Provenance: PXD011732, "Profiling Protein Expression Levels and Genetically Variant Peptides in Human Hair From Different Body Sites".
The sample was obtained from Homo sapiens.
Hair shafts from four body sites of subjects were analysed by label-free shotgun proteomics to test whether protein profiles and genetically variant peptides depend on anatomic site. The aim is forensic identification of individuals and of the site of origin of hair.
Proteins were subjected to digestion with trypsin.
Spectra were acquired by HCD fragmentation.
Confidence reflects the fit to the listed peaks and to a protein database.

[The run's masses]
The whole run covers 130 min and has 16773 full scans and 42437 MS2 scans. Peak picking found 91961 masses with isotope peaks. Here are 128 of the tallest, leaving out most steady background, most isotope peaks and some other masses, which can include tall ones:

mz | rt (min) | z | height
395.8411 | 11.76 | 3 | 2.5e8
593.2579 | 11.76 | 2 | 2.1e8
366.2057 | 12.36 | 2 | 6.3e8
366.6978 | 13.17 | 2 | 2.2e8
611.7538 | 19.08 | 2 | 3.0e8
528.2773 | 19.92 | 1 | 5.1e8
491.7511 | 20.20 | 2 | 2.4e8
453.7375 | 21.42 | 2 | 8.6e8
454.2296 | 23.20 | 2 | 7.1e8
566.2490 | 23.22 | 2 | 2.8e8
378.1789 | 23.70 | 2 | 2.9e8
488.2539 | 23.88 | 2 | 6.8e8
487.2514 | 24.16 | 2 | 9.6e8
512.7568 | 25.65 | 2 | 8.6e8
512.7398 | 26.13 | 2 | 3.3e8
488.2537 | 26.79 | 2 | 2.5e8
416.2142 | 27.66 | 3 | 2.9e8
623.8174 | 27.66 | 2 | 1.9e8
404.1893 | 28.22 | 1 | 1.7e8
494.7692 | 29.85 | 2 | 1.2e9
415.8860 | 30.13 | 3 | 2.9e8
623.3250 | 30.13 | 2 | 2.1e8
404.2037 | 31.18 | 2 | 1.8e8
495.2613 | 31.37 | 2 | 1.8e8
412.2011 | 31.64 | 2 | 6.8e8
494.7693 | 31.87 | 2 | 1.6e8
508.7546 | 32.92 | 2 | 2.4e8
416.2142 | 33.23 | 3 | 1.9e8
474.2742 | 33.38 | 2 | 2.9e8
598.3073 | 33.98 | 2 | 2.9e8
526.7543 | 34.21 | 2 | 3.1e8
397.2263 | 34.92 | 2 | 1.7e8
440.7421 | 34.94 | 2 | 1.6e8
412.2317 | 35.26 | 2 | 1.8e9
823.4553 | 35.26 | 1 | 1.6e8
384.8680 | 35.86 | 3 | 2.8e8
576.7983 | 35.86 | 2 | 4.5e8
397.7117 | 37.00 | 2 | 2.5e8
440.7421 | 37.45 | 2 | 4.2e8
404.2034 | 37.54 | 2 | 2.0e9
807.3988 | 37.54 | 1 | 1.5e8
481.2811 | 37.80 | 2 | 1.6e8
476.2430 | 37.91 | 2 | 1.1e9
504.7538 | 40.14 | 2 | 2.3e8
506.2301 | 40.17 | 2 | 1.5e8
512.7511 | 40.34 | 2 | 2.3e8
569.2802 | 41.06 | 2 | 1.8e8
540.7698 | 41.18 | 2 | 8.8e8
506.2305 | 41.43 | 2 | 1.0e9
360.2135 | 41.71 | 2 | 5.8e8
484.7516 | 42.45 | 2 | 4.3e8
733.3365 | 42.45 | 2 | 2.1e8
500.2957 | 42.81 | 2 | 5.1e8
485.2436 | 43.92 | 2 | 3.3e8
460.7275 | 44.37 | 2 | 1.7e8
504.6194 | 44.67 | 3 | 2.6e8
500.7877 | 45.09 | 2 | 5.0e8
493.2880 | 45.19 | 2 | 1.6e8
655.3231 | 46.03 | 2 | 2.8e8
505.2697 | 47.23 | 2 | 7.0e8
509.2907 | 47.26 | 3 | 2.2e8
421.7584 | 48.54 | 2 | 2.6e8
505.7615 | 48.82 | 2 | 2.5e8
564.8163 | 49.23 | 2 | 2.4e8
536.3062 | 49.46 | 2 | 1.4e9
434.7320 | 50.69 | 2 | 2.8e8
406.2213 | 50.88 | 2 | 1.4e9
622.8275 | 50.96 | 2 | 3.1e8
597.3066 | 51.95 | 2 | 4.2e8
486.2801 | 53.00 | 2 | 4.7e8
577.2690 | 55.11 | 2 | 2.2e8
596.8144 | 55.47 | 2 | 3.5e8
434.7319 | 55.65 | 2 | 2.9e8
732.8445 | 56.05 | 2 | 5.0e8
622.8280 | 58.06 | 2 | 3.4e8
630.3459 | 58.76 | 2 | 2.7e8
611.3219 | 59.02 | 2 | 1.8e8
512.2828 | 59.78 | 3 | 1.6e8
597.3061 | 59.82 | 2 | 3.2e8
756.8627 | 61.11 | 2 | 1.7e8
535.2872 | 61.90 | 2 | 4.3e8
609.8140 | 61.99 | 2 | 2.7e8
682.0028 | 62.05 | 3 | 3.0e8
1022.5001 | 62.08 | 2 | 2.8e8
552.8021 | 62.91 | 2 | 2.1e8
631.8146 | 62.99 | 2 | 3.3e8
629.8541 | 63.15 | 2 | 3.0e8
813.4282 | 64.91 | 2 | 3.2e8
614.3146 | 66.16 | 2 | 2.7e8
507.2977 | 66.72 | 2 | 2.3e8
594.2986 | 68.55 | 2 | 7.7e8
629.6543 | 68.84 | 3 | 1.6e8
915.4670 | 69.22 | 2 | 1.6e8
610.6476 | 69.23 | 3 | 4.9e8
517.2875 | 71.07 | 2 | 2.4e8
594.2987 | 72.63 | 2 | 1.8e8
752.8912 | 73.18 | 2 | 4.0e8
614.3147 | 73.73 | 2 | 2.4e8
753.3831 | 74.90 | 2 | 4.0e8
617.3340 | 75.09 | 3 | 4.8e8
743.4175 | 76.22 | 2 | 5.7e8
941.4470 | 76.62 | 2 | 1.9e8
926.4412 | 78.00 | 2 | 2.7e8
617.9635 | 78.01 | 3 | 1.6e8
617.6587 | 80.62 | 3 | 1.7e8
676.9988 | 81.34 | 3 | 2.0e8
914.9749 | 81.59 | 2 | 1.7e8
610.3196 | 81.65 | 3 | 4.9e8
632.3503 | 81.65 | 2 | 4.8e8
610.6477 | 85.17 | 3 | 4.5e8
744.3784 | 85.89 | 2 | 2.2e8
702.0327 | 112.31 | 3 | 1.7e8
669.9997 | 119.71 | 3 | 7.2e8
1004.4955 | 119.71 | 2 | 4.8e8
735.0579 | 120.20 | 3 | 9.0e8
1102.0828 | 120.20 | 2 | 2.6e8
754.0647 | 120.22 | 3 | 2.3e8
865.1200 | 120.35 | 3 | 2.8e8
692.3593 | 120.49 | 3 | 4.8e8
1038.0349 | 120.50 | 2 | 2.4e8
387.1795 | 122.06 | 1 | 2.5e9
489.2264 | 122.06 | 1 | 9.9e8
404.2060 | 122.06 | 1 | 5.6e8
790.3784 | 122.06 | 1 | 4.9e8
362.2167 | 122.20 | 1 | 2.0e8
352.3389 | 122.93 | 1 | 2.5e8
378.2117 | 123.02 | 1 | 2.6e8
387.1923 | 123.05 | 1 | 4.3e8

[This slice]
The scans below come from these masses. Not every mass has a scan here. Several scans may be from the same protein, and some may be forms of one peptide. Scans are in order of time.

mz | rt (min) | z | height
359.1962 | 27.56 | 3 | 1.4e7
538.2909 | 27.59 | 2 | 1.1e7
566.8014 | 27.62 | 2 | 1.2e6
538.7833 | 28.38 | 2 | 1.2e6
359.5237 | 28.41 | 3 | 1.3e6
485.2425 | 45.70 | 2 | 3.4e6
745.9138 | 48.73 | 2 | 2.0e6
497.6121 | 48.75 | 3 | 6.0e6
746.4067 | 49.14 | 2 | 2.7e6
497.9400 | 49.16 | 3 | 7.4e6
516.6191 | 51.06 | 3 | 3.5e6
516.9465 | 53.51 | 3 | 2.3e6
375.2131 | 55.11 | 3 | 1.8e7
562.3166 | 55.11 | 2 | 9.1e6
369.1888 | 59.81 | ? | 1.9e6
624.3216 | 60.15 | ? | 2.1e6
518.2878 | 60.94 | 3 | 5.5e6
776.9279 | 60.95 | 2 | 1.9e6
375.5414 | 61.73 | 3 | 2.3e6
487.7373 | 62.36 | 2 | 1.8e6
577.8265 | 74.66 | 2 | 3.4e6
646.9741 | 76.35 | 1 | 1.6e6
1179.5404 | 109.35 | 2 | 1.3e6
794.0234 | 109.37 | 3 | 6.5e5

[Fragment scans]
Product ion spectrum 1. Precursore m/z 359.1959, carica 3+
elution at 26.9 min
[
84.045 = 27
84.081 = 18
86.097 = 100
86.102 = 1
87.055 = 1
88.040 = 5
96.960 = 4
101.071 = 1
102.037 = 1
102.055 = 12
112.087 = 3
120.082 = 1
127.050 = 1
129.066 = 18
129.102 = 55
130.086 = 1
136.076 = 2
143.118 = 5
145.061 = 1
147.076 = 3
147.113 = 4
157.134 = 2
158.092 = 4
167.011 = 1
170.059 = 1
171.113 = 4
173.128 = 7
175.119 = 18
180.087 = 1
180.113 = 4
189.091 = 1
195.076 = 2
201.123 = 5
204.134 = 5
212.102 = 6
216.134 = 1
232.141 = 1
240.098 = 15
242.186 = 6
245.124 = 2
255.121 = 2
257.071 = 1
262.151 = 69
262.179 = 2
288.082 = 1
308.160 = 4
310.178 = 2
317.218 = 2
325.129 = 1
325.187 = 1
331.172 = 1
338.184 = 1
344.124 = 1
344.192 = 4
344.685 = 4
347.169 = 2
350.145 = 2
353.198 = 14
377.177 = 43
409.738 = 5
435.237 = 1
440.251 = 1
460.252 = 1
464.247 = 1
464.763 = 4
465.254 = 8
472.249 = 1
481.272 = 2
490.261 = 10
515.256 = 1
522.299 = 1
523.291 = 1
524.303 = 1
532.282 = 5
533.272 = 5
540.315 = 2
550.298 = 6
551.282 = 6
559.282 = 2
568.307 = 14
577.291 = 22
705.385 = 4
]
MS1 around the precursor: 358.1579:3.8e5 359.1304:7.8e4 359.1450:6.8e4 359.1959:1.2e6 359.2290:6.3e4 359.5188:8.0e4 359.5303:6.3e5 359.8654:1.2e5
Assignment: EQIKSLN(deam)SR, 99%
Protein: Keratin, type II cuticular Hb6 (KRT86, O43790) (or a close relative)
Marked peaks: y1 175.119, y2 262.151, y3 377.177, y3^2+ 189.091, y4 490.261, y5 577.291, y6 705.385, y6^2+ 353.198, y7^2+ 409.738, y1-NH3 158.092, y2-NH3 245.124, y3-H2O^2+ 180.087, y4-H2O 472.249, y5-H2O 559.282, y6-H2O^2+ 344.192, y6-NH3^2+ 344.685, y8-H2O^2+ 464.763, y8-NH3^2+ 465.254, b2-H2O 240.098, b4-H2O 481.272, b5-H2O 568.307, a1 102.055, int(SL-CO) 173.128, int(SL) 201.123, int(KS) 216.134, int(IK) 242.186, imm. E-H2O 84.045, imm. K-NH3 84.081, imm. L/I 86.097, imm. Q 101.071, imm. R-NH3 112.087

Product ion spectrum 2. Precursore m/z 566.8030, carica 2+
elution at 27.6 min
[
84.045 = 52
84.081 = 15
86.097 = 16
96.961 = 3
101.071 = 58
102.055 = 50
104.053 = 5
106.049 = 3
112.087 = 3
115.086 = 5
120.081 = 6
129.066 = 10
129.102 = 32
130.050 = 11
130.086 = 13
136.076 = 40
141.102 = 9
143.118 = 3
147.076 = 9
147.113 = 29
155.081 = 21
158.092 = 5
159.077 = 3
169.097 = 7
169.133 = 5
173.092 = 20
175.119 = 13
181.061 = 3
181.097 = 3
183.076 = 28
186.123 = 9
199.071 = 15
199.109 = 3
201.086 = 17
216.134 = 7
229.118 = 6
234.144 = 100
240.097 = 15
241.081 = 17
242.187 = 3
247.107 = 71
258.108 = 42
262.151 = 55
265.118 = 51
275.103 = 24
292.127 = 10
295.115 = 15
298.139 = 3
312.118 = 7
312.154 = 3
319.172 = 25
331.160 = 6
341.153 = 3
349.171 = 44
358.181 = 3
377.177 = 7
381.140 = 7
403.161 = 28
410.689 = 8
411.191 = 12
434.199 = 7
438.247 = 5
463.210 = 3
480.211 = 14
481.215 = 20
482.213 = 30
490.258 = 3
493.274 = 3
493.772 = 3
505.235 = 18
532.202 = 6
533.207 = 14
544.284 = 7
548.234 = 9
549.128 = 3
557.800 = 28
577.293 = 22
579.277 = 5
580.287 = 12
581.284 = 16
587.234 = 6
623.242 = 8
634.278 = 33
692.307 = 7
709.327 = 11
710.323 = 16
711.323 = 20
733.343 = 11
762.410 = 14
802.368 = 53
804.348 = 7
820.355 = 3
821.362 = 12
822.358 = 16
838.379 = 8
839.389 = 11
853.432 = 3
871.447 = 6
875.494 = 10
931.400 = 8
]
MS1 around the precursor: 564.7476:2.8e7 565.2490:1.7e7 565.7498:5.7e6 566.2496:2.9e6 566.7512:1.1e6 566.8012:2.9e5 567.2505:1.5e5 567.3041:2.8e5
Assignment: no peptide assigned

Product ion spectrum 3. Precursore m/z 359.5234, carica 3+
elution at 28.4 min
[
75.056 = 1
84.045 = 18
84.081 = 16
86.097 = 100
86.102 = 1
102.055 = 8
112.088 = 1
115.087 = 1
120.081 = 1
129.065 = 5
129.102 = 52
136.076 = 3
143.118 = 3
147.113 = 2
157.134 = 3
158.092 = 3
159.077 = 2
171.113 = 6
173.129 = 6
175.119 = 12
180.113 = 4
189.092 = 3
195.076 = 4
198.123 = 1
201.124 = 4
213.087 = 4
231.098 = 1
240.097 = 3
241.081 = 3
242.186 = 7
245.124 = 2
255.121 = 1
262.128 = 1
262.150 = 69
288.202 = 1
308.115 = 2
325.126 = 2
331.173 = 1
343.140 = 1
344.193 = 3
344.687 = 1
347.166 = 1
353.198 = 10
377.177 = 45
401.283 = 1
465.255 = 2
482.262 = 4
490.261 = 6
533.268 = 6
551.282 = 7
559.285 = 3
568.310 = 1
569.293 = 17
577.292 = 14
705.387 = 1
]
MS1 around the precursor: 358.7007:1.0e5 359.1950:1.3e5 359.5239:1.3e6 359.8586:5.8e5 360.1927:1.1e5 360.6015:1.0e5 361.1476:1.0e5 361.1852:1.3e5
Compared with scan 1, this peptide measures about 0.98 Da heavier. Shared peaks include scan 1's y1, y2, y3, y3^2+, y4, y5, y6 and y6^2+.
Assignment: EQ(deam)IKSLN(deam)SR, 90%
Protein: Keratin, type II cuticular Hb6 (KRT86, O43790) (or a close relative)
Marked peaks: y1 175.119, y2 262.150, y3 377.177, y3^2+ 189.092, y4 490.261, y5 577.292, y6 705.387, y6^2+ 353.198, y1-NH3 158.092, y2-NH3 245.124, y5-H2O 559.285, y6-H2O^2+ 344.193, y6-NH3^2+ 344.687, y8-H2O^2+ 465.255, b2-H2O 241.081, b4-H2O 482.262, b5-H2O 569.293, a1 102.055, a2 231.098, int(SL-CO) 173.129, int(SL) 201.124, int(IK) 242.186, imm. E-H2O 84.045, imm. K-NH3 84.081, imm. L/I 86.097, imm. R-NH3 112.088

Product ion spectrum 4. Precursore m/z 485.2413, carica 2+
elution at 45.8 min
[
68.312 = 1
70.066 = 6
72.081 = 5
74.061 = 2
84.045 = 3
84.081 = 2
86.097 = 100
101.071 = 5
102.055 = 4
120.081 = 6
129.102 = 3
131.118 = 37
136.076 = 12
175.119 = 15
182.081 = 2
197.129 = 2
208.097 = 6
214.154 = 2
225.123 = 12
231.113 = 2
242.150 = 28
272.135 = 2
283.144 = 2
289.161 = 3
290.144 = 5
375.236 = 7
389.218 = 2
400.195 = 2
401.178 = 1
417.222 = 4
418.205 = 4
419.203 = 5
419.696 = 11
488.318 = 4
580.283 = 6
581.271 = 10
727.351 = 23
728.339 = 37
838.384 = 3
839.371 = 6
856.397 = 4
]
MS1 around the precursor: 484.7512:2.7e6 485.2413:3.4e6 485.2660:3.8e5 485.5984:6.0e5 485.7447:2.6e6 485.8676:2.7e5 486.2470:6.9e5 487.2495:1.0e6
Assignment: LQFYQ(deam)NR, 50%; alternatively LQFYQN(deam)R, 45%
Protein: Keratin, type II cuticular Hb6 (KRT86, O43790) (or a close relative)
Marked peaks (top candidate): y1 175.119, y2 289.161, y3 418.205, y4 581.271, y5 728.339, y6 856.397, b2 242.150, b3 389.218, y2-NH3 272.135, y3-H2O 400.195, y3-NH3 401.178, y6-NH3 839.371, b2-NH3 225.123, a2 214.154, imm. Q-NH3 84.045, imm. L/I 86.097, imm. Q 101.071, imm. F 120.081, imm. Y 136.076

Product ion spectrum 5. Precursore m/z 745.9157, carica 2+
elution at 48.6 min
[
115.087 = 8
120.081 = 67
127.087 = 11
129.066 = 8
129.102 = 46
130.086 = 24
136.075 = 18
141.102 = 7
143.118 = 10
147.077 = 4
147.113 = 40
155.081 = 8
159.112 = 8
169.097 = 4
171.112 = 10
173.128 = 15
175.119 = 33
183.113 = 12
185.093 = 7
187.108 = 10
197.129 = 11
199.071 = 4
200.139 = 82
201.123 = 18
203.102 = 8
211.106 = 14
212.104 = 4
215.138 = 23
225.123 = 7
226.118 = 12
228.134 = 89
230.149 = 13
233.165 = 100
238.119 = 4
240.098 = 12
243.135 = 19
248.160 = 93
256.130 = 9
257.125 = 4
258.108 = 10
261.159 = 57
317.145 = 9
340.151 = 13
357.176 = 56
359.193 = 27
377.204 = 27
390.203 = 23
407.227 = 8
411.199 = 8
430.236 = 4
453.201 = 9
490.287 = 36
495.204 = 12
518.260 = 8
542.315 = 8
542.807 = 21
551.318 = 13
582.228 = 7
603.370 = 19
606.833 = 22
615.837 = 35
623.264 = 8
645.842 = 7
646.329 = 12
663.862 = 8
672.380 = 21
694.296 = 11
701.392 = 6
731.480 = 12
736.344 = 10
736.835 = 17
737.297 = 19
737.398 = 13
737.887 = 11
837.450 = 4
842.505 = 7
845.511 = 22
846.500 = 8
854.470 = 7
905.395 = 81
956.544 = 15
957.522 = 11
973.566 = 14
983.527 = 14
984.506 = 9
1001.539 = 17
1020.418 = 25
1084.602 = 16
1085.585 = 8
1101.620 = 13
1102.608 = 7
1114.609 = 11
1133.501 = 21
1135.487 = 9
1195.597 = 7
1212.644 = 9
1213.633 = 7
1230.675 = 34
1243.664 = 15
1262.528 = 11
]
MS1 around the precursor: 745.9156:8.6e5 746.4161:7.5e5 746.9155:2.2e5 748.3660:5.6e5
Assignment: FLEQQNKLLETK, 99%
Protein: Keratin, type II cuticular Hb6 (KRT86, O43790) (or a close relative)
Marked peaks: y1 147.113, y2 248.160, y3 377.204, y4 490.287, y5 603.370, y7 845.511, y8 973.566, y9 1101.620, y9^2+ 551.318, y10 1230.675, y10^2+ 615.837, y11^2+ 672.380, b2 261.159, b3 390.203, b4 518.260, b8 1001.539, b10 1243.664, y1-H2O 129.102, y1-NH3 130.086, y2-H2O 230.149, y3-H2O 359.193, y8-NH3 956.544, y9-NH3 1084.602, y9-H2O^2+ 542.315, y9-NH3^2+ 542.807, y10-H2O 1212.644, y10-NH3 1213.633, y10-H2O^2+ 606.833, b8-H2O 983.527, b8-NH3 984.506, b11-H2O^2+ 663.862, a2 233.165, precursor-NH3^2+ 737.398, int(LE-CO) 215.138, int(LE-H2O) 225.123, int(EQ-H2O) 240.098, int(LE) 243.135, int(QQ) 257.125, int(EQ) 258.108, imm. F 120.081

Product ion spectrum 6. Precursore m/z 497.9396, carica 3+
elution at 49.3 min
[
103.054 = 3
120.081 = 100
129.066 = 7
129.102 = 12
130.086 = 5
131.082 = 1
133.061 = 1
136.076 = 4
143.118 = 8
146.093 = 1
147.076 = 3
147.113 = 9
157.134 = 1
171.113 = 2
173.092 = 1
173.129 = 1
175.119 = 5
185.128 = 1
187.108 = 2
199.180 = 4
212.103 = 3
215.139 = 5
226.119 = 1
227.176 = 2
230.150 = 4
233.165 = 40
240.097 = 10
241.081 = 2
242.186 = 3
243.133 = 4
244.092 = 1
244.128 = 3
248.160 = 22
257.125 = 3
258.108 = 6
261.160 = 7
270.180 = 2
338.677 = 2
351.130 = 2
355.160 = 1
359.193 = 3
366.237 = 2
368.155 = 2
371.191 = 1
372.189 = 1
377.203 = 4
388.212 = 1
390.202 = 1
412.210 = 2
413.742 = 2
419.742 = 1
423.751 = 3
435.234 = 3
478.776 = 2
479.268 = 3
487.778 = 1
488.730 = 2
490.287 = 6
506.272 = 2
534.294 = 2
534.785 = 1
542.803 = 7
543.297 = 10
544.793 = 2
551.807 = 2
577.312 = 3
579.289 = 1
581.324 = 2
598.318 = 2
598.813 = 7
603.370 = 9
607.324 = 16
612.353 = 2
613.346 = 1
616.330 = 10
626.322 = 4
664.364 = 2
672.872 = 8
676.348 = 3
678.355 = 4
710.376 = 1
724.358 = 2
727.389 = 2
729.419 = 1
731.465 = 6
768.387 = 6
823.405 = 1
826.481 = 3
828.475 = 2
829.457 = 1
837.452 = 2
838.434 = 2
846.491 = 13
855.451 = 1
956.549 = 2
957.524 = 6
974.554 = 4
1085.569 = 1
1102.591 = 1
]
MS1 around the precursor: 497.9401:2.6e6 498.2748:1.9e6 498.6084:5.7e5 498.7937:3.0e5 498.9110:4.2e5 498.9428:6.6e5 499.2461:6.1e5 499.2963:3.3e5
Relative to scan 5, the neutral mass is about 0.98 Da heavier. The peaks in common include scan 5's b2, b3, y1, y2, y3, y4 and y5. Moved by the same mass, divided by the ion's charge: that scan's y7 to 846.491, y8 to 974.554, y9^2+ to 551.807, y10^2+ to 616.330, y11^2+ to 672.872.
Assignment: FLEQQN(deam)KLLETK, 99%
Protein: Keratin, type II cuticular Hb6 (KRT86, O43790) (or a close relative)
Marked peaks: y1 147.113, y2 248.160, y3 377.203, y4 490.287, y5 603.370, y6 731.465, y6^2+ 366.237, y7 846.491, y7^2+ 423.751, y8 974.554, y8^2+ 487.778, y9^2+ 551.807, y10^2+ 616.330, y11^2+ 672.872, b2 261.160, b3 390.202, y1-H2O 129.102, y1-NH3 130.086, y2-H2O 230.150, y3-H2O 359.193, y7-H2O 828.475, y8-H2O 956.549, y8-NH3 957.524, y8-H2O^2+ 478.776, y8-NH3^2+ 479.268, y9-H2O^2+ 542.803, y9-NH3^2+ 543.297, y10-H2O^2+ 607.324, y11-NH3^2+ 664.364, b3-H2O 372.189, a2 233.165, int(LL-CO) 199.180, int(LE-CO) 215.139, int(LL) 227.176, int(EQ-H2O) 240.097, int(KL) 242.186, int(LE) 243.133, int(QN(deam)) 244.092, int(N(deam)K) 244.128, int(QQ) 257.125, int(EQ) 258.108, int(LEQ) 371.191, imm. F 120.081

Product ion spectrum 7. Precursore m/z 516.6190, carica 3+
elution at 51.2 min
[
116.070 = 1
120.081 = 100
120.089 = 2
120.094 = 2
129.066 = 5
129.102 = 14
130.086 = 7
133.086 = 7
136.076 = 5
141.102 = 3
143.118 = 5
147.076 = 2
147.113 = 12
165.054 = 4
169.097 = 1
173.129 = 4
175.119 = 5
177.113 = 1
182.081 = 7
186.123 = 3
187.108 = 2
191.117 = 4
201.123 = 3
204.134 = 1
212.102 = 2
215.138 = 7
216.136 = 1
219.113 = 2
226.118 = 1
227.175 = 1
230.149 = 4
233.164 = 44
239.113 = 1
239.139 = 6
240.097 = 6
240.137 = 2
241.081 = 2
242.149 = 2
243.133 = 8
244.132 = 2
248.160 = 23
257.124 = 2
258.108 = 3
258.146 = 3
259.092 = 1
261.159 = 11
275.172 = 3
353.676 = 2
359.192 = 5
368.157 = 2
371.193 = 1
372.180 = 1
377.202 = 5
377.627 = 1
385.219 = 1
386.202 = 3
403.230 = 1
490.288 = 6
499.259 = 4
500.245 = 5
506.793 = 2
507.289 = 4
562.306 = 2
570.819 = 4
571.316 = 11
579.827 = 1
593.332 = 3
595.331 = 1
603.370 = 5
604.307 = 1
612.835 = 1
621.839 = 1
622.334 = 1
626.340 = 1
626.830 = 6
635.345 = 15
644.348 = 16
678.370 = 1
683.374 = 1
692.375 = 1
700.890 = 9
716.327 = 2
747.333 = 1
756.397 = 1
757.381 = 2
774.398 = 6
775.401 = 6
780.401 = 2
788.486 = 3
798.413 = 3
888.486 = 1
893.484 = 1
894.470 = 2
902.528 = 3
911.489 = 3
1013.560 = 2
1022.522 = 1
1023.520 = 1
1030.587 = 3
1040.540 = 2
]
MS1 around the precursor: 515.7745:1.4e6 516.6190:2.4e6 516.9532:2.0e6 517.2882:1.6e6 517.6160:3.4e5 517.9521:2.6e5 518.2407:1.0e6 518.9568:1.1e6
Against scan 5, this peptide measures about 57.02 Da heavier. The peaks in common include scan 5's b2, y1, y2, y3, y4 and y5. Shifted by that mass, divided by the ion's charge: that scan's y7 to 902.528, y8 to 1030.587, y9^2+ to 579.827, y10^2+ to 644.348, y11^2+ to 700.890.
Assignment: FLEQQNK(cam)LLETK, 90%
Protein: Keratin, type II cuticular Hb6 (KRT86, O43790) (or a close relative)
Marked peaks: y1 147.113, y2 248.160, y3 377.202, y4 490.288, y5 603.370, y6 788.486, y7 902.528, y8 1030.587, y9^2+ 579.827, y10^2+ 644.348, y11^2+ 700.890, b2 261.159, y1-H2O 129.102, y1-NH3 130.086, y2-H2O 230.149, y2-NH3^2+ 116.070, y3-H2O 359.192, y8-NH3 1013.560, y8-H2O^2+ 506.793, y8-NH3^2+ 507.289, y9-H2O^2+ 570.819, y9-NH3^2+ 571.316, y10-H2O^2+ 635.345, b4-H2O 500.245, a2 233.164, int(LE-CO) 215.138, int(LL) 227.175, int(EQ-H2O) 240.097, int(LE) 243.133, int(QQ) 257.124, int(EQ) 258.108, int(LEQ) 371.193, imm. F 120.081

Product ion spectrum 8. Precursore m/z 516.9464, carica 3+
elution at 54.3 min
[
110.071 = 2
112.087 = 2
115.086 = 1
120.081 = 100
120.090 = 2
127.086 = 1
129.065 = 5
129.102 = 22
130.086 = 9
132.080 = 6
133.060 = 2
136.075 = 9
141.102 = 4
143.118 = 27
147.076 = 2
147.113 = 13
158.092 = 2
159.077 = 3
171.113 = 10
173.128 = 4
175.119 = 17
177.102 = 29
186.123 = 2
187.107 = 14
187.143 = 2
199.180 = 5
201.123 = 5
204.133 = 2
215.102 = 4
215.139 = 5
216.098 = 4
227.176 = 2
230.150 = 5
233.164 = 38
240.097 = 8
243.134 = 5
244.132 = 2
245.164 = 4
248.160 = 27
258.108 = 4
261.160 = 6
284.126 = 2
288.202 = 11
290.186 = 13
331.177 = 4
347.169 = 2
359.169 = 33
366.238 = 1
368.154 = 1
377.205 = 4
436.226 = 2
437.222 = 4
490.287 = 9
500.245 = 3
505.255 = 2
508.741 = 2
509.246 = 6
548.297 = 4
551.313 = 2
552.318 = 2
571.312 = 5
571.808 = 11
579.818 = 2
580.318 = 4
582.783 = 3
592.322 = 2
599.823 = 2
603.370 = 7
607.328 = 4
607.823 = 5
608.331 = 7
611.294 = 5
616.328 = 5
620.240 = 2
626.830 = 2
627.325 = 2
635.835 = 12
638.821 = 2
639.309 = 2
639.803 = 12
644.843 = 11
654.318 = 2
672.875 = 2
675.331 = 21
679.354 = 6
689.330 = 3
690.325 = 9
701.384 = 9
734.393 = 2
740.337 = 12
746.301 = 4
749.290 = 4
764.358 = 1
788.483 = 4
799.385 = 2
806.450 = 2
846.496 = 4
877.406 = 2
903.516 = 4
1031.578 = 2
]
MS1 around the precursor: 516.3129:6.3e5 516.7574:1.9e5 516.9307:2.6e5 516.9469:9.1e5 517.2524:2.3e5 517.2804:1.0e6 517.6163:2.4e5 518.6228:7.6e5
Relative to scan 7, the neutral mass is about 0.98 Da heavier. Shared peaks include scan 7's b2, y1, y2, y3, y4 and y5. Shifted by that mass, divided by the ion's charge: that scan's y7 to 903.516, y8 to 1031.578, y9^2+ to 580.318, y10^2+ to 644.843, y11^2+ to 701.384.
Assignment: FLEQQNK(cm)LLETK, 70%
Protein: Keratin, type II cuticular Hb6 (KRT86, O43790) (or a close relative), if the peptide is right
Marked peaks: y1 147.113, y2 248.160, y3 377.205, y4 490.287, y5 603.370, y7 903.516, y8 1031.578, y9^2+ 580.318, y10^2+ 644.843, y11^2+ 701.384, b2 261.160, y1-H2O 129.102, y1-NH3 130.086, y2-H2O 230.150, y9-H2O^2+ 571.312, y9-NH3^2+ 571.808, y10-H2O^2+ 635.835, b4-H2O 500.245, a2 233.164, imm. F 120.081

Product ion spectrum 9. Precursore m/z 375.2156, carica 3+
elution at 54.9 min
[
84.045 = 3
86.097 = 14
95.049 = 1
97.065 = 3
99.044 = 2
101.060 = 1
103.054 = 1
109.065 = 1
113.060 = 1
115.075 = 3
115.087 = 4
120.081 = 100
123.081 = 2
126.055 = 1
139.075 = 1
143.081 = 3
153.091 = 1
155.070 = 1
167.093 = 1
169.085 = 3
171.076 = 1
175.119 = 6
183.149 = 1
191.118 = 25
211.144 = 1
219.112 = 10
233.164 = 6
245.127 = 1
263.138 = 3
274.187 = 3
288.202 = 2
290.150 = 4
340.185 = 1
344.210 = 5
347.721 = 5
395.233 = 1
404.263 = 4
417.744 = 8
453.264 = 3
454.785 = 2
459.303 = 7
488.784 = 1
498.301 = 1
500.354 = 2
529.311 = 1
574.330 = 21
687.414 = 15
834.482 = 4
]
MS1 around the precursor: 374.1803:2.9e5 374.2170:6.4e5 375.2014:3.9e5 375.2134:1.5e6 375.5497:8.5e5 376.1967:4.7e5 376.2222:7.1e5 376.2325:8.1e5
Assignment: FAAFIDK(cam)VR, 90%
Protein: Keratin, type II cuticular Hb6 (KRT86, O43790) (or a close relative)
Marked peaks: y1 175.119, y2 274.187, y3 459.303, y4 574.330, y5 687.414, y5^2+ 344.210, y6 834.482, y6^2+ 417.744, y7^2+ 453.264, y8^2+ 488.784, b2 219.112, b3 290.150, a2 191.118, int(AA-CO) 115.087, int(AA) 143.081, imm. L/I 86.097, imm. F 120.081

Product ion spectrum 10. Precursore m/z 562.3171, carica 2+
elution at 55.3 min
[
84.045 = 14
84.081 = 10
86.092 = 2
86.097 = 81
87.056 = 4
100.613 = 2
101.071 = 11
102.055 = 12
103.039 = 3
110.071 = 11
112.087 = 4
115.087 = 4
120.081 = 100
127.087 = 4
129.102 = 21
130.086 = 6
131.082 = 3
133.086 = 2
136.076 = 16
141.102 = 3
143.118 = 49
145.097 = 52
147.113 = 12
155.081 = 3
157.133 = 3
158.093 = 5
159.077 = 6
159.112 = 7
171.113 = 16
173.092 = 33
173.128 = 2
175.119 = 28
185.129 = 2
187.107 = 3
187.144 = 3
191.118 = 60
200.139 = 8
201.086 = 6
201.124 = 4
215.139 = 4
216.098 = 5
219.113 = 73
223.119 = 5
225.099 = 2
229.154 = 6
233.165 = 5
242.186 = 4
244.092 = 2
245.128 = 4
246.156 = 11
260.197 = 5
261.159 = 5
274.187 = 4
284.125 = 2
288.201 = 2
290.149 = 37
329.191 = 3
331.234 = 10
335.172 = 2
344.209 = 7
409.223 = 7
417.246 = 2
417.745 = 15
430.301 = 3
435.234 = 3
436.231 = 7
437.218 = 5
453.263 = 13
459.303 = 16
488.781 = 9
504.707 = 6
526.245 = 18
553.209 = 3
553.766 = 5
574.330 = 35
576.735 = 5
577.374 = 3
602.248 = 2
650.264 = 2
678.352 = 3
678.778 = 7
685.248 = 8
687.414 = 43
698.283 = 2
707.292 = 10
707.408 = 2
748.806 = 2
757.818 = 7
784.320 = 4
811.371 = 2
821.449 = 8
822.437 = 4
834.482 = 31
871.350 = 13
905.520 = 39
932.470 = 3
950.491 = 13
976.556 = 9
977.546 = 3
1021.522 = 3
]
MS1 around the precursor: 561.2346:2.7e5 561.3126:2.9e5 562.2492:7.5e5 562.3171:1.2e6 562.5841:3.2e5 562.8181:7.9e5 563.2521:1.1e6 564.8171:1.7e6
The same neutral mass as scan 9, in a different charge state and at about the same time. Shared peaks include that scan's y3, y4, y5, y5^2+, y6, y6^2+, y7^2+ and y8^2+.
Assignment: FAAFIDK(cam)VR, 75%
Protein: Keratin, type II cuticular Hb6 (KRT86, O43790) (or a close relative), if the peptide is right
Marked peaks: y1 175.119, y2 274.187, y3 459.303, y4 574.330, y5 687.414, y5^2+ 344.209, y6 834.482, y6^2+ 417.745, y7 905.520, y7^2+ 453.263, y8 976.556, y8^2+ 488.781, b2 219.113, b3 290.149, b4 437.218, y1-NH3 158.093, a2 191.118, a4 409.223, int(FI-CO) 233.165, int(FI) 261.159, imm. L/I 86.097, imm. R-NH3 112.087, imm. F 120.081

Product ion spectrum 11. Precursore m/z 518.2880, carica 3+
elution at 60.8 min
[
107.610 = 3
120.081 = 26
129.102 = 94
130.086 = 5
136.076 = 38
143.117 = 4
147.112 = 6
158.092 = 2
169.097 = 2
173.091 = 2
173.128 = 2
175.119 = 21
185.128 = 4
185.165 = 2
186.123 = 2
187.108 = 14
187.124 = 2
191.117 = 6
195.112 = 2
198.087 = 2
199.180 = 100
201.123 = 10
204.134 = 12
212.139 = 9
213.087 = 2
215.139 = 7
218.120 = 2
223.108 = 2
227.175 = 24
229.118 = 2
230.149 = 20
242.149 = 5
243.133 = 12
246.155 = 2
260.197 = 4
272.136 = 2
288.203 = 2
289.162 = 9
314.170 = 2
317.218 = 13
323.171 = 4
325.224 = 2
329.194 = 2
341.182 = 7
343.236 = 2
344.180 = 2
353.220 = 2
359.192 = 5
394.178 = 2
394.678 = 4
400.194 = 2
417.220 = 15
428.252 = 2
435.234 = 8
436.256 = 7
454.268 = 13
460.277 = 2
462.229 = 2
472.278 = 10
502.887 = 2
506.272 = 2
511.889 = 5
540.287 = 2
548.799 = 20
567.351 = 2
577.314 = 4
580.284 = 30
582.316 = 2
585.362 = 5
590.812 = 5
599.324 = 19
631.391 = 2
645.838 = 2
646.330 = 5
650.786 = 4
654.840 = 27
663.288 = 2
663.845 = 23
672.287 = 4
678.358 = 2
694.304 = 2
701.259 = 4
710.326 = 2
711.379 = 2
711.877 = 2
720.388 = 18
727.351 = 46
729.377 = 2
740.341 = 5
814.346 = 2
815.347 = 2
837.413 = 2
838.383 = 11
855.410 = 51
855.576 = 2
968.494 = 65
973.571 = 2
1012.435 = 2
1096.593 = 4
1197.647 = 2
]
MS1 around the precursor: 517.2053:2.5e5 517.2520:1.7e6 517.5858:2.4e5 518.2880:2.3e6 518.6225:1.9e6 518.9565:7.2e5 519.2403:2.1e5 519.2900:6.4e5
Assignment: LLETKLQFYQNR, 99%
Protein: Keratin, type II cuticular Hb6 (KRT86, O43790) (or a close relative)
Marked peaks: y1 175.119, y2 289.162, y3 417.220, y4 580.284, y5 727.351, y6 855.410, y7 968.494, y8 1096.593, y8^2+ 548.799, y9 1197.647, y9^2+ 599.324, y10^2+ 663.845, y11^2+ 720.388, b2 227.175, b5 585.362, b8 973.571, y1-NH3 158.092, y2-NH3 272.136, y3-NH3 400.194, y5-NH3 710.326, y6-NH3 838.383, y8-NH3^2+ 540.287, y9-NH3^2+ 590.812, y10-H2O^2+ 654.840, y11-H2O^2+ 711.379, y11-NH3^2+ 711.877, b5-H2O 567.351, a2 199.180, int(TK-H2O) 212.139, int(LE-CO) 215.139, int(TK) 230.149, int(LQ) 242.149, int(LE) 243.133, int(TKL-H2O) 325.224, int(ETK-H2O) 341.182, int(TKL) 343.236, int(LET) 344.180, int(ETK) 359.192, int(LETK) 472.278, imm. F 120.081, imm. Y 136.076

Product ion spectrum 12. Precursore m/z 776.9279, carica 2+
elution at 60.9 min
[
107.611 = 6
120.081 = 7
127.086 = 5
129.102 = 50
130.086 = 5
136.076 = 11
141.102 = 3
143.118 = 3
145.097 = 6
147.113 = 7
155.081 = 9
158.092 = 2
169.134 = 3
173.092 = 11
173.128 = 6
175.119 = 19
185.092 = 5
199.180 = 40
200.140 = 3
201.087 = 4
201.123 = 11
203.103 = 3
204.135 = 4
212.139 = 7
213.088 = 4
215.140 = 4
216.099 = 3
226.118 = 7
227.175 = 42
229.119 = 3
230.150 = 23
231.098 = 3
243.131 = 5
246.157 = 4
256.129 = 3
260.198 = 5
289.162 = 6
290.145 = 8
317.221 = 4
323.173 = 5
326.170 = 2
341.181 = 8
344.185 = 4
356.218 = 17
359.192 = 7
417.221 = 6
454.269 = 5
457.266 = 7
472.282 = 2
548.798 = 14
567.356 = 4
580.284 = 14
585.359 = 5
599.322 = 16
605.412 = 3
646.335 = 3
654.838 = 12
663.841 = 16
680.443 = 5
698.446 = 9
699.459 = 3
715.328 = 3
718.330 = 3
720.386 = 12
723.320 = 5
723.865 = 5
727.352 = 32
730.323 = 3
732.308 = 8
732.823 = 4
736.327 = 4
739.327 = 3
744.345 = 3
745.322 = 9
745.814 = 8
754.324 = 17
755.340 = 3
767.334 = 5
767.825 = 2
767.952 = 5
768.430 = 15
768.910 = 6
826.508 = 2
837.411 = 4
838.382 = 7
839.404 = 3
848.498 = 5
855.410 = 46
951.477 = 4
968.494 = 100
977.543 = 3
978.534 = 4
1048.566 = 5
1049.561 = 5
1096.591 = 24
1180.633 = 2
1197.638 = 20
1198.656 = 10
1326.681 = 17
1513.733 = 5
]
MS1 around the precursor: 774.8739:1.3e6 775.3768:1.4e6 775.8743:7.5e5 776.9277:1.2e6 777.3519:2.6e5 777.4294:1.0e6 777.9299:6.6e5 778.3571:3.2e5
Same neutral mass as scan 11, at another charge and at about the same time. Shared peaks include scan 11's y6, y7, y8, y8^2+, y9, y9^2+, y10^2+ and y11^2+.
Assignment: LLETKLQFYQNR, 99%
Protein: Keratin, type II cuticular Hb6 (KRT86, O43790) (or a close relative)
Marked peaks: y1 175.119, y2 289.162, y3 417.221, y4 580.284, y5 727.352, y6 855.410, y7 968.494, y8 1096.591, y8^2+ 548.798, y9 1197.638, y9^2+ 599.322, y10 1326.681, y10^2+ 663.841, y11^2+ 720.386, b2 227.175, b3 356.218, b4 457.266, b5 585.359, b6 698.446, b7 826.508, y1-NH3 158.092, y6-NH3 838.382, y7-NH3 951.477, y10-H2O^2+ 654.838, a2 199.180, int(ET-CO) 203.103, int(TK-H2O) 212.139, int(ET-H2O) 213.088, int(TK) 230.150, int(ET) 231.098, int(ETK-H2O) 341.181, int(ETK) 359.192, imm. F 120.081, imm. Y 136.076

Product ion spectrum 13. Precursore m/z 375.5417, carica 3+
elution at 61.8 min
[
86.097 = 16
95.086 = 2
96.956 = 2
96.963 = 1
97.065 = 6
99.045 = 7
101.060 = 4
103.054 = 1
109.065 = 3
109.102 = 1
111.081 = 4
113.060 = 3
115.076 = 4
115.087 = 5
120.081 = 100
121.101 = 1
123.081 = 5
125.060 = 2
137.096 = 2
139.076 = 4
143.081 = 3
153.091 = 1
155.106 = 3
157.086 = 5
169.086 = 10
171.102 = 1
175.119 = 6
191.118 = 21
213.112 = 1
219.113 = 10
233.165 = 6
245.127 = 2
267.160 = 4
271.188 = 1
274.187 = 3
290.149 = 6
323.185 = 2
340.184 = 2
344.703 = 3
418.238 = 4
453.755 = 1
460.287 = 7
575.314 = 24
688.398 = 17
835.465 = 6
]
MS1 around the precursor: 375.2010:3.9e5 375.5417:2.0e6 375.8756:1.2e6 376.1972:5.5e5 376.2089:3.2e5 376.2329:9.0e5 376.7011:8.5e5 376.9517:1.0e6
Relative to scan 9, this peptide measures about 0.98 Da heavier. The peaks in common include scan 9's b2, b3, y1 and y2. Shifted by that mass, divided by the ion's charge: scan 9's y3 to 460.287, y4 to 575.314, y5 to 688.398, y5^2+ to 344.703, y6 to 835.465.
Assignment: FAAFIDK(cm)VR, 75%
Protein: Keratin, type II cuticular Hb6 (KRT86, O43790) (or a close relative), if the peptide is right
Marked peaks: y1 175.119, y2 274.187, y3 460.287, y4 575.314, y5 688.398, y5^2+ 344.703, y6 835.465, y6^2+ 418.238, y7^2+ 453.755, b2 219.113, b3 290.149, a2 191.118, int(AA-CO) 115.087, int(AA) 143.081, imm. L/I 86.097, imm. F 120.081

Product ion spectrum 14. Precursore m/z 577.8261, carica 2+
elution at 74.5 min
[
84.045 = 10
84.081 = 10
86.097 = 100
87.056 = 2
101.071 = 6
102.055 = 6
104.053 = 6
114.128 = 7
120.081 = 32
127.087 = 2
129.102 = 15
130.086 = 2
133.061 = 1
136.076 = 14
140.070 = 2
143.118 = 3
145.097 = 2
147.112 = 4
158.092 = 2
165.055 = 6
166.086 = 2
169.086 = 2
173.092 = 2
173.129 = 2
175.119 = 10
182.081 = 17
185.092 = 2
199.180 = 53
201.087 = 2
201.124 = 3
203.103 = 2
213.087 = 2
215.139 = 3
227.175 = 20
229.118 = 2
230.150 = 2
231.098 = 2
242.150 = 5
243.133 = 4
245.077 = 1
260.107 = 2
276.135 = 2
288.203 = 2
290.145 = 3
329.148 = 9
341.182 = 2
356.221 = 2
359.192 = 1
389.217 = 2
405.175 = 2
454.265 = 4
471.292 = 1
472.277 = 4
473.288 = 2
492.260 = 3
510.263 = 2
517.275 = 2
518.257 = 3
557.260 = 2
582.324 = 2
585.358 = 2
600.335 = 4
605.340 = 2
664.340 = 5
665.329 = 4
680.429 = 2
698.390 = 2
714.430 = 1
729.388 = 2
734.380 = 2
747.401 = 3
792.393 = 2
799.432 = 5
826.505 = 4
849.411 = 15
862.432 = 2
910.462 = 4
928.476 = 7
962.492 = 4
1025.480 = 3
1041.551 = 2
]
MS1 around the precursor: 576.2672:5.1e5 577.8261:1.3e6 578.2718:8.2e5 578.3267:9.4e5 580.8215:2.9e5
Compared with scan 12, the neutral mass is about 398.20 Da lighter. Shared peaks include that scan's b2, b3, b5 and b7. Moved by the same mass: scan 12's y4 to 182.081 (y1 here), y5 to 329.148 (y2 here), y8 to 698.390 (y5 here), y9 to 799.432 (y6 here), y10 to 928.476 (y7 here).
Assignment: LLETKLQFY, 99%
Protein: Keratin, type II cuticular Hb6 (KRT86, O43790) (or a close relative)
Marked peaks: y1 182.081, y2 329.148, y5 698.390, y6 799.432, y7 928.476, y8 1041.551, b2 227.175, b3 356.221, b5 585.358, b7 826.505, y5-NH3^2+ 341.182, y7-H2O 910.462, b6-H2O 680.429, a2 199.180, int(ET-CO) 203.103, int(ET-H2O) 213.087, int(LE-CO) 215.139, int(TK) 230.150, int(ET) 231.098, int(LQ) 242.150, int(LE) 243.133, int(QF) 276.135, int(ETK) 359.192, int(LQF) 389.217, int(TKLQ) 471.292, int(LETK) 472.277, imm. E-H2O 84.045, imm. K-NH3 84.081, imm. L/I 86.097, imm. Q 101.071, imm. E 102.055, imm. F 120.081, imm. Y 136.076

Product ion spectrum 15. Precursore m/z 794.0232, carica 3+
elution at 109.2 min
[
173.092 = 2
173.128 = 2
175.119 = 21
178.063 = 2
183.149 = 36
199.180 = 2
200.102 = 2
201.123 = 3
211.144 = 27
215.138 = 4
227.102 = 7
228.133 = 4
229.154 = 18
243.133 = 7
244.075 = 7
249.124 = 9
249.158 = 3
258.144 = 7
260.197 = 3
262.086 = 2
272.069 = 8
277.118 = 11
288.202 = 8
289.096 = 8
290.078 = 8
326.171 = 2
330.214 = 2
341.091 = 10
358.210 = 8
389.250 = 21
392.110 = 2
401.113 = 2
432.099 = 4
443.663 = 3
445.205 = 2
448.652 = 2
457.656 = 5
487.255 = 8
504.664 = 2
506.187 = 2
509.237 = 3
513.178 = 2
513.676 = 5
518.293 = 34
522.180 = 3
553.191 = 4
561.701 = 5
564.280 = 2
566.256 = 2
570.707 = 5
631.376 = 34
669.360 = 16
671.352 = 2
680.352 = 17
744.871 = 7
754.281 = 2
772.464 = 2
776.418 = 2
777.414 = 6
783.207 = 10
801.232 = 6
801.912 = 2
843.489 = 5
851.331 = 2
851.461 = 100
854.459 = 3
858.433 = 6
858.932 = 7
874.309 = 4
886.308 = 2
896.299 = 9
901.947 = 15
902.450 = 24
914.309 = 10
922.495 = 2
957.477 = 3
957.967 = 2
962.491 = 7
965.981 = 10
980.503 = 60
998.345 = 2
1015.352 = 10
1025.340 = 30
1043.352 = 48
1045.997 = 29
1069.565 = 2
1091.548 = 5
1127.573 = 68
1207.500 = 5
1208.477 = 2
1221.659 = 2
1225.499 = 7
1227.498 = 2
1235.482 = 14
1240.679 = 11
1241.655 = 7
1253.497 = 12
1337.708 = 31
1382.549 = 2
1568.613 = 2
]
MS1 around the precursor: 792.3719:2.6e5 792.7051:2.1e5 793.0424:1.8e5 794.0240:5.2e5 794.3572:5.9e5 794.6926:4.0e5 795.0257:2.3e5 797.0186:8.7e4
Assignment: EC(cam)C(cam)QSNLEPLFEGYIETLR with a sodium ion in place of a proton (+21.982 Da) (unlocalised), 90%
Protein: Keratin, type II cuticular Hb6 (KRT86, O43790) (or a close relative)
Marked peaks: y1 175.119, y2 288.202, y3 389.250, y4 518.293, y5 631.376, y7 851.461, y8 980.503, y9 1127.573, y11 1337.708, y11^2+ 669.360, y12^2+ 744.871, y14^2+ 858.433, y15^2+ 901.947, y16^2+ 965.981, y17^2+ 1045.997, b2 290.078, b8 1043.352, b10 1253.497, y6-NH3 777.414, y8-H2O 962.491, b2-H2O 272.069, b3-H2O 432.099, b8-H2O 1025.340, b10-H2O 1235.482, b11-H2O 1382.549, b13-H2O 1568.613, a2 262.086, a8 1015.352, a10 1225.499, int(PL-CO) 183.149, int(PL) 211.144, int(TL) 215.138, int(NL) 228.133, int(IE) 243.133, int(FE-CO) 249.124, int(FE) 277.118, int(C(cam)Q) 289.096, int(PLF) 358.210, int(PLFE) 487.255, int(E(na)PLF) 509.237, y14^2+ isotope 858.932, y15^2+ isotope 902.450

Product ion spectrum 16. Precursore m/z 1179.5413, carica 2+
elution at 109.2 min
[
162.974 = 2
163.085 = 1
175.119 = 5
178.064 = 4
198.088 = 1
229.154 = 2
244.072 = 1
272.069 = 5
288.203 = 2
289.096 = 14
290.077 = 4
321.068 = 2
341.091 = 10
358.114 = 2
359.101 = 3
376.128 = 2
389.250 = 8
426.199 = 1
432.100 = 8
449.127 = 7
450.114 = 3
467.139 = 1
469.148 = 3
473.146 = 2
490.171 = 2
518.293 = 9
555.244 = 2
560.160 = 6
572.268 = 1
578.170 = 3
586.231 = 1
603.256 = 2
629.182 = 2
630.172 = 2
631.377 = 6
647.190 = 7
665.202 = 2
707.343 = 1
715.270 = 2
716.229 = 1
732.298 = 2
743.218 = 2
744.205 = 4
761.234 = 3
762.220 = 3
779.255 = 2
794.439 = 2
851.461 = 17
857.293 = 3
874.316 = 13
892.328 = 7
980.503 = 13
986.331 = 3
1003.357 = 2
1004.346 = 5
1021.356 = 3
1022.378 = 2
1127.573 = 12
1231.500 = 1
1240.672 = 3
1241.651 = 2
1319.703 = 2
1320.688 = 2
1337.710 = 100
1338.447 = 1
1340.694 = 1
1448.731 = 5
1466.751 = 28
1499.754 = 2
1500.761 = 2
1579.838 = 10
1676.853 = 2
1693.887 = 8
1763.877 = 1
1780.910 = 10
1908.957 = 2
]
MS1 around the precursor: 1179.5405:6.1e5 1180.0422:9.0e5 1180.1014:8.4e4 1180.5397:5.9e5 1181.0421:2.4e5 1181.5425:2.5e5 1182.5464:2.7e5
Against scan 15, this peptide measures about 21.98 Da lighter. The peaks in common include that scan's y2, y3, y4, y5, y7, y8, y9 and y11. Shifted by that mass: scan 15's b10 to 1231.500.
Assignment: EC(cam)C(cam)QSNLEPLFEGYIETLR, 90%
Protein: Keratin, type II cuticular Hb6 (KRT86, O43790) (or a close relative)
Marked peaks: y1 175.119, y2 288.203, y3 389.250, y4 518.293, y5 631.377, y6 794.439, y7 851.461, y8 980.503, y9 1127.573, y11 1337.710, y12 1466.751, y13 1579.838, y14 1693.887, y15 1780.910, y16 1908.957, b2 290.077, b3 450.114, b4 578.170, b5 665.202, b7 892.328, b10 1231.500, y11-H2O 1319.703, y11-NH3 1320.688, y12-H2O 1448.731, y14-NH3 1676.853, y15-NH3 1763.877, b2-H2O 272.069, b3-H2O 432.100, b4-H2O 560.160, b5-H2O 647.190, b6-H2O 761.234, b6-NH3 762.220, b7-H2O 874.316, b8-H2O 1003.357, b8-NH3 1004.346, int(C(cam)Q) 289.096, int(C(cam)C(cam)) 321.068, int(C(cam)QS) 376.128, int(C(cam)C(cam)Q) 449.127, int(C(cam)QSN) 490.171, int(PLFEGY) 707.343

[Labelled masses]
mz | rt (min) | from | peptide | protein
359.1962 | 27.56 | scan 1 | EQIKSLN(deam)SR | KRT86 (or a close relative)
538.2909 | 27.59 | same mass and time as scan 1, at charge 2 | EQIKSLN(deam)SR | KRT86 (or a close relative)
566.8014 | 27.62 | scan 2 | unassigned | -
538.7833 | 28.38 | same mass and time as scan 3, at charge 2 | EQ(deam)IKSLN(deam)SR | KRT86 (or a close relative)
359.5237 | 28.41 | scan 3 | EQ(deam)IKSLN(deam)SR | KRT86 (or a close relative)
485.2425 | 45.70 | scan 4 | LQFYQ(deam)NR (site uncertain) | KRT86 (or a close relative)
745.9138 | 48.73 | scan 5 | FLEQQNKLLETK | KRT86 (or a close relative)
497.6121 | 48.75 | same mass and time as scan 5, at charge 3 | FLEQQNKLLETK | KRT86 (or a close relative)
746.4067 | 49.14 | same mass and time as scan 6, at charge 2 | FLEQQN(deam)KLLETK | KRT86 (or a close relative)
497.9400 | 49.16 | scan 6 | FLEQQN(deam)KLLETK | KRT86 (or a close relative)
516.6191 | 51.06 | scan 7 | FLEQQNK(cam)LLETK | KRT86 (or a close relative)
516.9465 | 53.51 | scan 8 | FLEQQNK(cm)LLETK (uncertain) | KRT86 (or a close relative), if the peptide is right
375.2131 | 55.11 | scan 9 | FAAFIDK(cam)VR | KRT86 (or a close relative)
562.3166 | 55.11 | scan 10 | FAAFIDK(cam)VR (uncertain) | KRT86 (or a close relative), if the peptide is right
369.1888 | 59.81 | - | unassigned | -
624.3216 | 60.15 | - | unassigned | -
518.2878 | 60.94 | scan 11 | LLETKLQFYQNR | KRT86 (or a close relative)
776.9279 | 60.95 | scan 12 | LLETKLQFYQNR | KRT86 (or a close relative)
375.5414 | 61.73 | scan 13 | FAAFIDK(cm)VR (uncertain) | KRT86 (or a close relative), if the peptide is right
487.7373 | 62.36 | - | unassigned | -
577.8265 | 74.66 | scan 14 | LLETKLQFY | KRT86 (or a close relative)
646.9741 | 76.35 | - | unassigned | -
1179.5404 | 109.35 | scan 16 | EC(cam)C(cam)QSNLEPLFEGYIETLR | KRT86 (or a close relative)
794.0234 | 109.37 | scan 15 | EC(cam)C(cam)QSNLEPLFEGYIETLR with a sodium ion in place of a proton (+21.982 Da); the site is not settled | KRT86 (or a close relative)

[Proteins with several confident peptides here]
- Scans 1, 3, 4, 5, 6, 7, 9, 11, 12, 14, 15 and 16: 7 peptides of Keratin, type II cuticular Hb6 (KRT86, O43790). These scans cover residues 108-163 of its 486 residues. Each could also come from a close relative. Scans 8, 10 and 13 may belong here too.